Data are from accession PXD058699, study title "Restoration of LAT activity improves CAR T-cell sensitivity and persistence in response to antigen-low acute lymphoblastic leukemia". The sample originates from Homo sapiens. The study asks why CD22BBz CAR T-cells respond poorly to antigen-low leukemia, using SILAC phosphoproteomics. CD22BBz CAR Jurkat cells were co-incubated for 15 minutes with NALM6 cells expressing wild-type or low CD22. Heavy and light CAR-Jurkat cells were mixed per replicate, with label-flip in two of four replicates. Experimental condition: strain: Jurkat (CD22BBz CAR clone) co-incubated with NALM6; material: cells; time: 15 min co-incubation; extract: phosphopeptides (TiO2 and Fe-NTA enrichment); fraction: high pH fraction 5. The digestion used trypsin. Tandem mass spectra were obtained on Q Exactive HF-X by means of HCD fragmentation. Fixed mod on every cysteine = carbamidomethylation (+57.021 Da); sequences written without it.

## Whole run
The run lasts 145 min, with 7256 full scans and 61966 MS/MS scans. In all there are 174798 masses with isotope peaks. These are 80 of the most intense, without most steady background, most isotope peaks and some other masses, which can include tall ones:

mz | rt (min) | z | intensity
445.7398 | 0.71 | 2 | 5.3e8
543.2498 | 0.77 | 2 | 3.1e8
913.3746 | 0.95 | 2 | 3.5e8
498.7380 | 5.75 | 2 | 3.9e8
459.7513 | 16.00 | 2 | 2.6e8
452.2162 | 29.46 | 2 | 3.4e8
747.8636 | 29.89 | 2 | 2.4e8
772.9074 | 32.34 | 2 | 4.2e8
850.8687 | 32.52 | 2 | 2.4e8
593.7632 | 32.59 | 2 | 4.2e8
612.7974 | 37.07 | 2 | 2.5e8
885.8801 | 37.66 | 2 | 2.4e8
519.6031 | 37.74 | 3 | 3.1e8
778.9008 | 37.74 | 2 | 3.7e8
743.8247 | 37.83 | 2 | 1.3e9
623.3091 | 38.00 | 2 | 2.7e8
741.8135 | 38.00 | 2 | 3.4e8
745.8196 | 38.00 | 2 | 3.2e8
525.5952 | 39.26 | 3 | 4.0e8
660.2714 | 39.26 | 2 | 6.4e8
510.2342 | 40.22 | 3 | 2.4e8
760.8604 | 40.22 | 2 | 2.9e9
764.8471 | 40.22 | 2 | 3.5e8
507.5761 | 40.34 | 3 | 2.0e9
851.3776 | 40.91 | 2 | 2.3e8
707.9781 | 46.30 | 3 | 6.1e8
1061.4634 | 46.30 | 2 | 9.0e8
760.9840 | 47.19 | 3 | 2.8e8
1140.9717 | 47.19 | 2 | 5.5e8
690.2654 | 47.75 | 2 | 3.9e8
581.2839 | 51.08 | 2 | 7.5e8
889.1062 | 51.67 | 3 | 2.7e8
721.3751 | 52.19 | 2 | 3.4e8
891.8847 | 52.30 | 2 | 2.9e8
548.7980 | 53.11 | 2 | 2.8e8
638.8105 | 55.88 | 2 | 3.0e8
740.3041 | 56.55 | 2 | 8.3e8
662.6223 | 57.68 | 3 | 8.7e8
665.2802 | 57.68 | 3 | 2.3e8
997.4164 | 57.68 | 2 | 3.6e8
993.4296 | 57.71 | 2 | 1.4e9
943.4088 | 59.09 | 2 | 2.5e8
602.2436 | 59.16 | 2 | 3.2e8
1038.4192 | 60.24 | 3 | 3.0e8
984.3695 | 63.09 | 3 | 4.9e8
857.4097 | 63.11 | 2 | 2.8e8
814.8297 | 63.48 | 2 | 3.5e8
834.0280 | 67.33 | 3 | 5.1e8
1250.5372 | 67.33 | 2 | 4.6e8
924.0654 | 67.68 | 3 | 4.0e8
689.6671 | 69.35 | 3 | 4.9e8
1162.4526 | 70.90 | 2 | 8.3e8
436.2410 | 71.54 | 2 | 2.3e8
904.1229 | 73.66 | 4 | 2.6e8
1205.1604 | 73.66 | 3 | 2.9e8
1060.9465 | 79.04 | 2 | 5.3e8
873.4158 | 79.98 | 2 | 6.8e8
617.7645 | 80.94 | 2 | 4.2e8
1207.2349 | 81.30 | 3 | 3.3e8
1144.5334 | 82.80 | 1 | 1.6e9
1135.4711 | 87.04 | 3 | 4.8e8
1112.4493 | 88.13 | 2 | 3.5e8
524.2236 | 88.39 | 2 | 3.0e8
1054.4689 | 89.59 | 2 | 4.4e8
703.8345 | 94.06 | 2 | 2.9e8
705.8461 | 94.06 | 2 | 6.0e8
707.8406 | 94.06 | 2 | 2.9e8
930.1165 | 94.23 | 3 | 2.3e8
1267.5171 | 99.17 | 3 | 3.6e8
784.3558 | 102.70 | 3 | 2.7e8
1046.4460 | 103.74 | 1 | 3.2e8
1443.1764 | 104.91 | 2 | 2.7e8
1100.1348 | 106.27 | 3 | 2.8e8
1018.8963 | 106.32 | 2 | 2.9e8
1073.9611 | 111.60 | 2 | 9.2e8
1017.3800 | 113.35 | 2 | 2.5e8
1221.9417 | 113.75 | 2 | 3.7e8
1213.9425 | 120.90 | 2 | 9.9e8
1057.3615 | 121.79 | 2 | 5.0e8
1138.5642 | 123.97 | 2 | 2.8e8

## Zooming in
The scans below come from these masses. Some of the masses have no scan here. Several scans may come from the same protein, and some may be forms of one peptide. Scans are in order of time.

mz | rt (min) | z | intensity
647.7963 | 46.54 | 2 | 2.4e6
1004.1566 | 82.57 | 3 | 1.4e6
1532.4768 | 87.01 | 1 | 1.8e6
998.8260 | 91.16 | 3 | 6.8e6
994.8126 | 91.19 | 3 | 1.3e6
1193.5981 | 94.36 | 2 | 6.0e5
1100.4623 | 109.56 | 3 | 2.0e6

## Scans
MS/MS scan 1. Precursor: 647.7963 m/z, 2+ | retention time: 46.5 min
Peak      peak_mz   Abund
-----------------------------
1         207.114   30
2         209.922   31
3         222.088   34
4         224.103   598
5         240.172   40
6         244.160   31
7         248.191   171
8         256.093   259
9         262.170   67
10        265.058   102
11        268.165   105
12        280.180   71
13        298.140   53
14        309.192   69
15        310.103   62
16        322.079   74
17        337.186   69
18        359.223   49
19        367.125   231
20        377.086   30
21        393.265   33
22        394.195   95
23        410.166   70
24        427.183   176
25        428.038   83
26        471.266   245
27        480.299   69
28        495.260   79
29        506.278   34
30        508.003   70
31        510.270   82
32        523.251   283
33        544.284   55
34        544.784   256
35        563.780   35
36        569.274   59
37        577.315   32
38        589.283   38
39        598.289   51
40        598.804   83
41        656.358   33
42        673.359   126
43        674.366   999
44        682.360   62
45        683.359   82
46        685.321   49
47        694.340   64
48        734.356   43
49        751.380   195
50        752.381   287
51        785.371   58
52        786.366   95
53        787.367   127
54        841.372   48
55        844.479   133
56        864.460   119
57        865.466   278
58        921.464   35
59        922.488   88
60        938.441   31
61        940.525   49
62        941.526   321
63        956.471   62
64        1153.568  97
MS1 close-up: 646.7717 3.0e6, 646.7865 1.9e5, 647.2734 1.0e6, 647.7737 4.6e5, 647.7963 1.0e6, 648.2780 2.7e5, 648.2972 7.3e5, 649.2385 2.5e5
Best candidate: AS[Phospho]DPGLPAEEPK[Label:2H(4)]
Reliability: very strong
Source protein: Multifunctional protein CAD (CAD, P27708)
Assigned peaks:
m/z 248.191: y2
m/z 256.093: b3-H3PO4
m/z 268.165: internal-PGL
m/z 298.140: internal-PAE
m/z 359.223: y3-H2O
m/z 410.166: b5-H3PO4
m/z 427.183: internal-PAEE
m/z 471.266: y9²⁺
m/z 506.278: y4
m/z 523.251: b6-H3PO4
m/z 577.315: y5
m/z 598.804: p-H3PO4²⁺
m/z 656.358: y6-H2O
m/z 674.366: y6
m/z 844.479: y8
m/z 941.526: y9

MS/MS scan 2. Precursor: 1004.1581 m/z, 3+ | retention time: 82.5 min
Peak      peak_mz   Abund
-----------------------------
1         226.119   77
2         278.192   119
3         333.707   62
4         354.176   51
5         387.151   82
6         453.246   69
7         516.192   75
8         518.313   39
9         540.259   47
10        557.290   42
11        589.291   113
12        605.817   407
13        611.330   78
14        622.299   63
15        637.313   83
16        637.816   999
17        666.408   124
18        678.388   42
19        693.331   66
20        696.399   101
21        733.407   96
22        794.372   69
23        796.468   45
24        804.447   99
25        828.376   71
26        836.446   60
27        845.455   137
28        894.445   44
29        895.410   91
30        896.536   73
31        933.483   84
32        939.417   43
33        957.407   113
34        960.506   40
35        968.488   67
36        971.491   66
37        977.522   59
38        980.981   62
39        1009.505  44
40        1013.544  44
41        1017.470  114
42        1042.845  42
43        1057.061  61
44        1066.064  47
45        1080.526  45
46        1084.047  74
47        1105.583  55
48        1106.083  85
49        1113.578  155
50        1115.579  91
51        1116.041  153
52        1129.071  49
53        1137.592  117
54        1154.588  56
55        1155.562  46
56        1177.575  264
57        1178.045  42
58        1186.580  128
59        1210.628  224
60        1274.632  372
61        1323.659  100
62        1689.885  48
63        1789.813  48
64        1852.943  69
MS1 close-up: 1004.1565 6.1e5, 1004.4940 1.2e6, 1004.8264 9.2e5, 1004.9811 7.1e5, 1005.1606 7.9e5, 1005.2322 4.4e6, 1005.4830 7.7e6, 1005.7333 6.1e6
Best candidate: WPQGAVPQLPPSAPATSEM[Oxidation]TTT[Phospho]PER[Label:13C(6)]PR[Label:13C(6)]
Reliability: very weak
Competing matches: WPQGAVPQLPPSAPATS[Phospho]EM[Oxidation]TTTPER[Label:13C(6)]PR[Label:13C(6)] [very weak]; WPQGAVPQLPPS[Phospho]APATSEM[Oxidation]TTTPER[Label:13C(6)]PR[Label:13C(6)] [very weak]; WPQGAVPQLPPSAPATSEM[Oxidation]T[Phospho]TTPER[Label:13C(6)]PR[Label:13C(6)] [very weak]
Source protein: Multifunctional protein CAD (CAD, P27708), if the peptide is right
Assigned peaks under the best match:
m/z 278.192: y2
m/z 333.707: y5²⁺
m/z 354.176: internal-PQGA
m/z 453.246: internal-PQGAV
m/z 540.259: b5
m/z 622.299: b6-NH3
m/z 666.408: y5
m/z 960.506: b9-NH3
m/z 968.488: y18-H3PO4²⁺
m/z 971.491: p-H3PO4³⁺
m/z 977.522: b9
m/z 1017.470: y18²⁺
m/z 1137.592: y21-H3PO4²⁺
m/z 1154.588: b11-NH3
m/z 1177.575: y21-H2O²⁺
m/z 1178.045: y21-NH3²⁺
m/z 1186.580: y21²⁺

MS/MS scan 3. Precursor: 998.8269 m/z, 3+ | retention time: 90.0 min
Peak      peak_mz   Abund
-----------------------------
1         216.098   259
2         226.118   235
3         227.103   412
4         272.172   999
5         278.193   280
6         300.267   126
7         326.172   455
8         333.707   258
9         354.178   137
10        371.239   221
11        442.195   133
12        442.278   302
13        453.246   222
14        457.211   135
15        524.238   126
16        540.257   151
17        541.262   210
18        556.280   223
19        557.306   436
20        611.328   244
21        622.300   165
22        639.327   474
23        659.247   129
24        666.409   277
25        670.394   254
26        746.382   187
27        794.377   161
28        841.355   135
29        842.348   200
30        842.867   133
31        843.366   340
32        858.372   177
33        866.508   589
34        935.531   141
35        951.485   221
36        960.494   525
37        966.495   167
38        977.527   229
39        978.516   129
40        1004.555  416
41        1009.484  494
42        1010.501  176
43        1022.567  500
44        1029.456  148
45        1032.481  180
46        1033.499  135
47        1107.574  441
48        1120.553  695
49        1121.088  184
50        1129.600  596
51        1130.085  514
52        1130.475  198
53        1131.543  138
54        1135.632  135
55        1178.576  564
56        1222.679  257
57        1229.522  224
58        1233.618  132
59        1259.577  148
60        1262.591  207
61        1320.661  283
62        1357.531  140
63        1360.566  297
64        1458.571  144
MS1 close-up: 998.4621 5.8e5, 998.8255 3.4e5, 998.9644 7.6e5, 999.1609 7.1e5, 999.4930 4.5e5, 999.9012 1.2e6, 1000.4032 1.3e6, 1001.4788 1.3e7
Best candidate: WPQGAVPQLPPSAPATSEMTTT[Phospho]PER[Label:13C(6)]PR[Label:13C(6)]
Reliability: very weak
Competing matches: WPQGAVPQLPPSAPATS[Phospho]EMTTTPER[Label:13C(6)]PR[Label:13C(6)] [very weak]; WPQGAVPQLPPS[Phospho]APATSEMTTTPER[Label:13C(6)]PR[Label:13C(6)] [very weak]; WPQGAVPQLPPSAPATSEMTT[Phospho]TPER[Label:13C(6)]PR[Label:13C(6)] [very weak]
Source protein: Multifunctional protein CAD (CAD, P27708), if the peptide is right
Assigned peaks under the best match:
m/z 278.193: y2
m/z 333.707: y5²⁺
m/z 354.178: internal-PQGA
m/z 453.246: internal-PQGAV
m/z 540.257: b5
m/z 611.328: a6
m/z 622.300: b6-NH3
m/z 639.327: b6
m/z 666.409: y5
m/z 960.494: b9-NH3
m/z 977.527: b9
m/z 1009.484: y18²⁺
m/z 1178.576: y21²⁺

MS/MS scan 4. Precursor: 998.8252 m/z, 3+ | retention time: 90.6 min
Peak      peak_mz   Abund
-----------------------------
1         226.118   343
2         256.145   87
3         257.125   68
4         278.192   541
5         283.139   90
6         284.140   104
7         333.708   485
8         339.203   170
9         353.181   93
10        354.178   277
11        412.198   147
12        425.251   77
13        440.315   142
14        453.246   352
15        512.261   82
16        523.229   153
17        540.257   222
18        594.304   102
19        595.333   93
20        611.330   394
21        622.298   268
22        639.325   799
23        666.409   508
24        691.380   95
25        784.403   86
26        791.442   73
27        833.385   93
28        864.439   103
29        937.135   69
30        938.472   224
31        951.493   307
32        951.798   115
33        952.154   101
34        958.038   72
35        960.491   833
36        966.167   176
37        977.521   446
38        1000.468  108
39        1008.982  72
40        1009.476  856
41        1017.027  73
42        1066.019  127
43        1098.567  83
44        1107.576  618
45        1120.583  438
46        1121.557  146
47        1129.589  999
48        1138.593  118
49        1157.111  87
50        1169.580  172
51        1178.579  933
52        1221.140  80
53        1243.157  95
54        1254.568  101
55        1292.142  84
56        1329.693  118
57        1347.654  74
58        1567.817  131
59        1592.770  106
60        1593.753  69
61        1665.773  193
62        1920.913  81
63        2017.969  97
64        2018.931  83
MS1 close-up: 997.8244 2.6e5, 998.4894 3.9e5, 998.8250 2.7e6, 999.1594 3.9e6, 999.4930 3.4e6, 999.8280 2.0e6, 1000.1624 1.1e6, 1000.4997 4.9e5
Best candidate: WPQGAVPQLPPSAPATSEMTTT[Phospho]PER[Label:13C(6)]PR[Label:13C(6)]
Reliability: weak
Competing matches: WPQGAVPQLPPSAPATS[Phospho]EMTTTPER[Label:13C(6)]PR[Label:13C(6)] [very weak]; WPQGAVPQLPPSAPATSEMT[Phospho]TTPER[Label:13C(6)]PR[Label:13C(6)] [very weak]; WPQGAVPQLPPSAPAT[Phospho]SEMTTTPER[Label:13C(6)]PR[Label:13C(6)] [very weak]
Source protein: Multifunctional protein CAD (CAD, P27708)
Assigned peaks under the best match:
m/z 226.118: internal-PQ
m/z 256.145: a2
m/z 257.125: internal-QGA
m/z 278.192: y2
m/z 283.139: internal-PQG
m/z 284.140: b2
m/z 333.708: y5²⁺
m/z 339.203: internal-PQL
m/z 353.181: internal-PPSA
m/z 354.178: internal-PQGA
m/z 412.198: b3
m/z 440.315: y3
m/z 453.246: internal-PQGAV
m/z 512.261: a5
m/z 523.229: b5-NH3
m/z 540.257: b5
m/z 611.330: a6
m/z 622.298: b6-NH3
m/z 639.325: b6
m/z 666.409: y5
m/z 784.403: y14-H3PO4²⁺
m/z 833.385: y14²⁺
m/z 864.439: b8
m/z 960.491: b9-NH3
m/z 966.167: p-H3PO4³⁺
m/z 977.521: b9
m/z 1000.468: y18-H2O²⁺
m/z 1009.476: y18²⁺
m/z 1017.027: y19-H3PO4²⁺
m/z 1066.019: y19²⁺
m/z 1129.589: y21-H3PO4²⁺
m/z 1169.580: y21-H2O²⁺
m/z 1178.579: y21²⁺
m/z 1243.157: y24-H3PO4²⁺
m/z 1292.142: y24²⁺
m/z 1329.693: b13
m/z 1347.654: y25-NH3²⁺
m/z 1665.773: y14

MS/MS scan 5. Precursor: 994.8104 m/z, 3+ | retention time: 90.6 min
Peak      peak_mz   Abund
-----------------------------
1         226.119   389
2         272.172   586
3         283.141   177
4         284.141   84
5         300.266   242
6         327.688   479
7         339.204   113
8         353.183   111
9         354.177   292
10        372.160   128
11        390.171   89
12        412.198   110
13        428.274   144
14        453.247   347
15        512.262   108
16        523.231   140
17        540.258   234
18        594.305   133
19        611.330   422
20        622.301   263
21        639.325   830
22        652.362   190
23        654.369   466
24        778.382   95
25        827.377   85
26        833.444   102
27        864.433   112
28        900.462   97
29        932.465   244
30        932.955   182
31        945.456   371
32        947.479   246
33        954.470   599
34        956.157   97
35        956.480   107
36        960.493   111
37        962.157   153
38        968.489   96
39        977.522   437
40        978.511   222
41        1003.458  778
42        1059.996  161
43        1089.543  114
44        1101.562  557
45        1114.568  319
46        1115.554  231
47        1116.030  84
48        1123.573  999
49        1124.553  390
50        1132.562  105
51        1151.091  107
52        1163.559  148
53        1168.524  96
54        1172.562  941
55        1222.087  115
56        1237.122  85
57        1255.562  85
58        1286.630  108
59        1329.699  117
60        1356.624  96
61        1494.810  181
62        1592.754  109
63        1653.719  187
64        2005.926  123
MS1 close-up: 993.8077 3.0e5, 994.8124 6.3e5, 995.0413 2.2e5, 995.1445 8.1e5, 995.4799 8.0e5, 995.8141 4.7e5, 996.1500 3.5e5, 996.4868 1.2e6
Best candidate: WPQGAVPQLPPSAPATSEMTTT[Phospho]PERPR
Reliability: weak
Competing matches: WPQGAVPQLPPSAPATS[Phospho]EMTTTPERPR [very weak]; WPQGAVPQLPPSAPATSEMT[Phospho]TTPERPR [very weak]; WPQGAVPQLPPSAPATSEMTT[Phospho]TPERPR [very weak]
Source protein: Multifunctional protein CAD (CAD, P27708)
Assigned peaks under the best match:
m/z 226.119: internal-PQ
m/z 272.172: y2
m/z 283.141: internal-PQG
m/z 284.141: b2
m/z 327.688: y5²⁺
m/z 339.204: internal-PQL
m/z 353.183: internal-PPSA
m/z 354.177: internal-PQGA
m/z 412.198: b3
m/z 428.274: y3
m/z 453.247: internal-PQGAV
m/z 512.262: a5
m/z 523.231: b5-NH3
m/z 540.258: b5
m/z 611.330: a6
m/z 622.301: b6-NH3
m/z 639.325: b6
m/z 654.369: y5
m/z 778.382: y14-H3PO4²⁺
m/z 827.377: y14²⁺
m/z 864.433: b8
m/z 954.470: y18-H3PO4²⁺
m/z 960.493: b9-NH3
m/z 962.157: p-H3PO4³⁺
m/z 977.522: b9
m/z 1003.458: y18²⁺
m/z 1059.996: y19²⁺
m/z 1123.573: y21-H3PO4²⁺
m/z 1163.559: y21-H2O²⁺
m/z 1168.524: y9
m/z 1172.562: y21²⁺
m/z 1222.087: y22²⁺
m/z 1237.122: y24-H3PO4²⁺
m/z 1286.630: y11-H3PO4
m/z 1329.699: b13
m/z 1653.719: y14
m/z 2005.926: y18

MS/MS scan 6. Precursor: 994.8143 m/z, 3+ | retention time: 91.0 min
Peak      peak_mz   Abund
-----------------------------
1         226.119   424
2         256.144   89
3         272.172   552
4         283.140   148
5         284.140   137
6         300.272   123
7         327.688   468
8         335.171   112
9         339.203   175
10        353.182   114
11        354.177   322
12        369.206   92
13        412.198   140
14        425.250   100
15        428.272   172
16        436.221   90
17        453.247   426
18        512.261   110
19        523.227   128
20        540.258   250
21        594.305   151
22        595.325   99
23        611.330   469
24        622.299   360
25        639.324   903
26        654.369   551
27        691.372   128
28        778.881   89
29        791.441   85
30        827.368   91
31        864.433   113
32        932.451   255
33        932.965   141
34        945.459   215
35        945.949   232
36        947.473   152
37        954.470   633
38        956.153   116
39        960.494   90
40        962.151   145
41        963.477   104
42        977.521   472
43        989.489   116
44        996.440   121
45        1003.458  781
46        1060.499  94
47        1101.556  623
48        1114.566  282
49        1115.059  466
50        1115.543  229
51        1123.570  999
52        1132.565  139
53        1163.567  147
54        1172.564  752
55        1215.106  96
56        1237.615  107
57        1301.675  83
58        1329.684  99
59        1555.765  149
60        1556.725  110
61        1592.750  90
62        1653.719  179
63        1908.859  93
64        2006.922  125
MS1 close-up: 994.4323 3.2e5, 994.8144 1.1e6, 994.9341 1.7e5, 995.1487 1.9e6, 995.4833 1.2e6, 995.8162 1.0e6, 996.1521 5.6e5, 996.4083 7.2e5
Best candidate: WPQGAVPQLPPSAPATSEMTTT[Phospho]PERPR
Reliability: weak
Competing matches: WPQGAVPQLPPSAPATS[Phospho]EMTTTPERPR [very weak]; WPQGAVPQLPPSAPATSEMT[Phospho]TTPERPR [very weak]; WPQGAVPQLPPSAPAT[Phospho]SEMTTTPERPR [very weak]
Source protein: Multifunctional protein CAD (CAD, P27708)
Assigned peaks under the best match:
m/z 226.119: internal-PQ
m/z 256.144: a2
m/z 272.172: y2
m/z 283.140: internal-PQG
m/z 284.140: b2
m/z 327.688: y5²⁺
m/z 339.203: internal-PQL
m/z 353.182: internal-PPSA
m/z 354.177: internal-PQGA
m/z 369.206: y6-H3PO4²⁺
m/z 412.198: b3
m/z 428.272: y3
m/z 453.247: internal-PQGAV
m/z 512.261: a5
m/z 523.227: b5-NH3
m/z 540.258: b5
m/z 611.330: a6
m/z 622.299: b6-NH3
m/z 639.324: b6
m/z 654.369: y5
m/z 827.368: y14²⁺
m/z 864.433: b8
m/z 954.470: y18-H3PO4²⁺
m/z 960.494: b9-NH3
m/z 962.151: p-H3PO4³⁺
m/z 977.521: b9
m/z 1003.458: y18²⁺
m/z 1123.570: y21-H3PO4²⁺
m/z 1172.564: y21²⁺
m/z 1329.684: b13
m/z 1555.765: y14-H3PO4
m/z 1653.719: y14
m/z 1908.859: y17

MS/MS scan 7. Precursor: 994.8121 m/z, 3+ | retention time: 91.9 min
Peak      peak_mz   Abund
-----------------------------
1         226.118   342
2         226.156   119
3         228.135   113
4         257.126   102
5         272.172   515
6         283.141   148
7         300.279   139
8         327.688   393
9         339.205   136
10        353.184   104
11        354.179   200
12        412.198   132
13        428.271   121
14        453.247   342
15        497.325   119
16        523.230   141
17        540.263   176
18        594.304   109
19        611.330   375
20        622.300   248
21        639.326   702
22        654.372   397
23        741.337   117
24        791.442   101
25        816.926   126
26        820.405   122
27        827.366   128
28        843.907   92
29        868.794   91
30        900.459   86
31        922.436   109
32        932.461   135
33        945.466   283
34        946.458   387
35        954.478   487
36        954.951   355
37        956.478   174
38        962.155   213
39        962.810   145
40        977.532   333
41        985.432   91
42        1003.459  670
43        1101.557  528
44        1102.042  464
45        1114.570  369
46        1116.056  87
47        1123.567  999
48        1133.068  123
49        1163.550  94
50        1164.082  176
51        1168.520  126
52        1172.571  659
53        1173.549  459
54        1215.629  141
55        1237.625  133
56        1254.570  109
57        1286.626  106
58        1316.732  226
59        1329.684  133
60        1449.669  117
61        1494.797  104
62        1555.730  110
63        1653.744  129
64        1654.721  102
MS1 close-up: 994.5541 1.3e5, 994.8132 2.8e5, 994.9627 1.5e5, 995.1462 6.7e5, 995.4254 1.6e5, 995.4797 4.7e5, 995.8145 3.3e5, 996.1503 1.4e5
Best candidate: WPQGAVPQLPPSAPATSEMTTT[Phospho]PERPR
Reliability: weak
Competing matches: WPQGAVPQLPPSAPATS[Phospho]EMTTTPERPR [very weak]; WPQGAVPQLPPSAPATSEMT[Phospho]TTPERPR [very weak]; WPQGAVPQLPPSAPATSEMTT[Phospho]TPERPR [very weak]
Source protein: Multifunctional protein CAD (CAD, P27708)
Assigned peaks under the best match:
m/z 226.118: internal-PQ
m/z 228.135: internal-GAV
m/z 257.126: internal-QGA
m/z 272.172: y2
m/z 283.141: internal-PQG
m/z 327.688: y5²⁺
m/z 339.205: internal-PQL
m/z 353.184: internal-PPSA
m/z 354.179: internal-PQGA
m/z 412.198: b3
m/z 428.271: y3
m/z 453.247: internal-PQGAV
m/z 523.230: b5-NH3
m/z 540.263: b5
m/z 611.330: a6
m/z 622.300: b6-NH3
m/z 639.326: b6
m/z 654.372: y5
m/z 827.366: y14²⁺
m/z 954.478: y18-H3PO4²⁺
m/z 962.155: p-H3PO4³⁺
m/z 977.532: b9
m/z 1003.459: y18²⁺
m/z 1123.567: y21-H3PO4²⁺
m/z 1163.550: y21-H2O²⁺
m/z 1168.520: y9
m/z 1172.571: y21²⁺
m/z 1286.626: y11-H3PO4
m/z 1329.684: b13
m/z 1555.730: y14-H3PO4
m/z 1653.744: y14

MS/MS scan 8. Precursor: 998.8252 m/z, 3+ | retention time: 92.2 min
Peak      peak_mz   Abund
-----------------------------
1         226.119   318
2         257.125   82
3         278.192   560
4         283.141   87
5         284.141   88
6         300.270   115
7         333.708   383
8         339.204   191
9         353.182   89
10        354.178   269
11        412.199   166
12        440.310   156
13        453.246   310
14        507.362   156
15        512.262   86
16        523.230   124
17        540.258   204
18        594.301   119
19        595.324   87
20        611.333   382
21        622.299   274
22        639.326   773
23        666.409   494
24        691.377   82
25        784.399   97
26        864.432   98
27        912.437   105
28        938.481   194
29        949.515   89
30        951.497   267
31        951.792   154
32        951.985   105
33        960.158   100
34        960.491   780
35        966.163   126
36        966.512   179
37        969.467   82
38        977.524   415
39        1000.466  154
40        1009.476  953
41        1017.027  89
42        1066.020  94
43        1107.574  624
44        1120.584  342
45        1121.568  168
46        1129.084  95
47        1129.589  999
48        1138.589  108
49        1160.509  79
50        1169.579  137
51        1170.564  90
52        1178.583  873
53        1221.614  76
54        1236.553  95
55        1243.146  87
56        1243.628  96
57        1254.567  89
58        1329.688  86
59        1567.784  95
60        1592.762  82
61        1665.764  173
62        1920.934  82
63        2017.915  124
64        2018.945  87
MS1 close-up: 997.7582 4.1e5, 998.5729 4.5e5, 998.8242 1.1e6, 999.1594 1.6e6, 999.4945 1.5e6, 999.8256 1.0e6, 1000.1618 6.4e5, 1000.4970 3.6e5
Best candidate: WPQGAVPQLPPSAPATSEMTTT[Phospho]PER[Label:13C(6)]PR[Label:13C(6)]
Reliability: weak
Competing matches: WPQGAVPQLPPSAPATS[Phospho]EMTTTPER[Label:13C(6)]PR[Label:13C(6)] [very weak]; WPQGAVPQLPPSAPATSEMT[Phospho]TTPER[Label:13C(6)]PR[Label:13C(6)] [very weak]; WPQGAVPQLPPSAPAT[Phospho]SEMTTTPER[Label:13C(6)]PR[Label:13C(6)] [very weak]
Source protein: Multifunctional protein CAD (CAD, P27708)
Assigned peaks under the best match:
m/z 226.119: internal-PQ
m/z 257.125: internal-QGA
m/z 278.192: y2
m/z 283.141: internal-PQG
m/z 284.141: b2
m/z 333.708: y5²⁺
m/z 339.204: internal-PQL
m/z 353.182: internal-PPSA
m/z 354.178: internal-PQGA
m/z 412.199: b3
m/z 440.310: y3
m/z 453.246: internal-PQGAV
m/z 512.262: a5
m/z 523.230: b5-NH3
m/z 540.258: b5
m/z 611.333: a6
m/z 622.299: b6-NH3
m/z 639.326: b6
m/z 666.409: y5
m/z 784.399: y14-H3PO4²⁺
m/z 864.432: b8
m/z 912.437: y16²⁺
m/z 960.491: b9-NH3
m/z 966.163: p-H3PO4³⁺
m/z 977.524: b9
m/z 1000.466: y18-H2O²⁺
m/z 1009.476: y18²⁺
m/z 1017.027: y19-H3PO4²⁺
m/z 1066.020: y19²⁺
m/z 1129.589: y21-H3PO4²⁺
m/z 1169.579: y21-H2O²⁺
m/z 1178.583: y21²⁺
m/z 1243.146: y24-H3PO4²⁺
m/z 1329.688: b13
m/z 1567.784: y14-H3PO4
m/z 1665.764: y14
m/z 2017.915: y18

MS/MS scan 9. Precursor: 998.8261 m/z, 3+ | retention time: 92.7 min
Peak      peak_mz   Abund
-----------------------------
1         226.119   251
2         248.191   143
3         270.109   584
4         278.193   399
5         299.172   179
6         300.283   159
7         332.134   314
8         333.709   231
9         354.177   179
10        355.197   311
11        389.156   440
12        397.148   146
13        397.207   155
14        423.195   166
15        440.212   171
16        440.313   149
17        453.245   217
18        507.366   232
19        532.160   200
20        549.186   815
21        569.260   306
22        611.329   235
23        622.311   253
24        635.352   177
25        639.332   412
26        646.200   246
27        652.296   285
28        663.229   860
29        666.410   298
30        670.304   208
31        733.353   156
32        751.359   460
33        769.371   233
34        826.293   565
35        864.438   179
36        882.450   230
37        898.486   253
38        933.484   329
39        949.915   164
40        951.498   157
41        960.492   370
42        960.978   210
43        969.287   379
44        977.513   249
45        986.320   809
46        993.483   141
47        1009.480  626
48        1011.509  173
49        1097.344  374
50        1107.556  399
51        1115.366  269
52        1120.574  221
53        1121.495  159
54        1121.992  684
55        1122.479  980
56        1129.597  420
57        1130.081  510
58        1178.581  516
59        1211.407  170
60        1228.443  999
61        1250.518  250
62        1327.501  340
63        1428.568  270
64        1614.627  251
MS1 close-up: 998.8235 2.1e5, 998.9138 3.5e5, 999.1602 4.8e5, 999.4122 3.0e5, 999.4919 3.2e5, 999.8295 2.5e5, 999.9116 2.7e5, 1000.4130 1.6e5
Best candidate: WPQGAVPQLPPSAPATSEMTTT[Phospho]PER[Label:13C(6)]PR[Label:13C(6)]
Reliability: very weak
Competing matches: WPQGAVPQLPPSAPATS[Phospho]EMTTTPER[Label:13C(6)]PR[Label:13C(6)] [very weak]; WPQGAVPQLPPS[Phospho]APATSEMTTTPER[Label:13C(6)]PR[Label:13C(6)] [very weak]; WPQGAVPQLPPSAPATSEMT[Phospho]TTPER[Label:13C(6)]PR[Label:13C(6)] [very weak]
Source protein: Multifunctional protein CAD (CAD, P27708), if the peptide is right
Assigned peaks under the best match:
m/z 278.193: y2
m/z 333.709: y5²⁺
m/z 440.313: y3
m/z 611.329: a6
m/z 639.332: b6
m/z 666.410: y5
m/z 864.438: b8
m/z 960.492: b9-NH3
m/z 1009.480: y18²⁺
m/z 1129.597: y21-H3PO4²⁺
m/z 1178.581: y21²⁺

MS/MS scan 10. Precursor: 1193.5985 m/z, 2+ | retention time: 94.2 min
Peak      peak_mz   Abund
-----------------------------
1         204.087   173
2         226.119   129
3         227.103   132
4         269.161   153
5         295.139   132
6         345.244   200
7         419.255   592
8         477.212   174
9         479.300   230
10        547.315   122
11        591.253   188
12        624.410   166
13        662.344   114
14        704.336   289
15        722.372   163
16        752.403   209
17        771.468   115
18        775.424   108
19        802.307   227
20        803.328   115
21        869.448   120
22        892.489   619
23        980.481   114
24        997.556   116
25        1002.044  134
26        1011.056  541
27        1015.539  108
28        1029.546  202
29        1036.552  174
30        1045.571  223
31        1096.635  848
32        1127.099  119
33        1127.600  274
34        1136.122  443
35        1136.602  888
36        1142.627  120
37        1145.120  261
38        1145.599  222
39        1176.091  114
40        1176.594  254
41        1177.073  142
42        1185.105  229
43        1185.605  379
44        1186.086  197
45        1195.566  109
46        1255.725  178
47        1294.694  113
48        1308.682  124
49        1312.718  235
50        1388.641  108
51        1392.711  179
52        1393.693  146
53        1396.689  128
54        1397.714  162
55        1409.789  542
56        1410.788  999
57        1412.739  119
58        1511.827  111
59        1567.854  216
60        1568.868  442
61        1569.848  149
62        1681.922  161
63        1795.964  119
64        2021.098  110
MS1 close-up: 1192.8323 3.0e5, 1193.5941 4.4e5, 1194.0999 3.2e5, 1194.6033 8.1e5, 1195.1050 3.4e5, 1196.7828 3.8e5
Best candidate: QAS[Phospho]PQNLGTPGLLHPQTSPLLH
Reliability: strong
Source protein: Multifunctional protein CAD (CAD, P27708)
Assigned peaks:
m/z 269.161: y2
m/z 479.300: y4
m/z 775.424: y15-H2O²⁺
m/z 802.307: b7-NH3
m/z 892.489: y8
m/z 1002.044: y19-NH3²⁺
m/z 1029.546: y9
m/z 1142.627: y10
m/z 1255.725: y11
m/z 1312.718: y12
m/z 1409.789: y13
m/z 1567.854: y15

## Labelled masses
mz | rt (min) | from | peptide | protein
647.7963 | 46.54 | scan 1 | AS[Phospho]DPGLPAEEPK[Label:2H(4)] | CAD
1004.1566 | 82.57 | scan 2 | WPQGAVPQLPPSAPATSEM[Oxidation]TTT[Phospho]PER[Label:13C(6)]PR[Label:13C(6)] (only a guess) | CAD, if the peptide is right
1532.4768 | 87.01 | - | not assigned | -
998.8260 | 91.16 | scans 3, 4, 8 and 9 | WPQGAVPQLPPSAPATSEMTTT[Phospho]PER[Label:13C(6)]PR[Label:13C(6)] (site uncertain) | CAD
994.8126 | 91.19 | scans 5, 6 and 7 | WPQGAVPQLPPSAPATSEMTTT[Phospho]PERPR (site uncertain) | CAD
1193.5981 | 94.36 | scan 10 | QAS[Phospho]PQNLGTPGLLHPQTSPLLH | CAD
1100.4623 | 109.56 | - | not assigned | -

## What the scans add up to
- Scans 1, 4, 5, 6, 7, 8 and 10: 3 peptides of Multifunctional protein CAD (CAD, P27708). These scans cover residues 1812-1838, 1858-1869 and 1898-1919 of its 2225 residues. Scans 2, 3 and 9 may belong here too.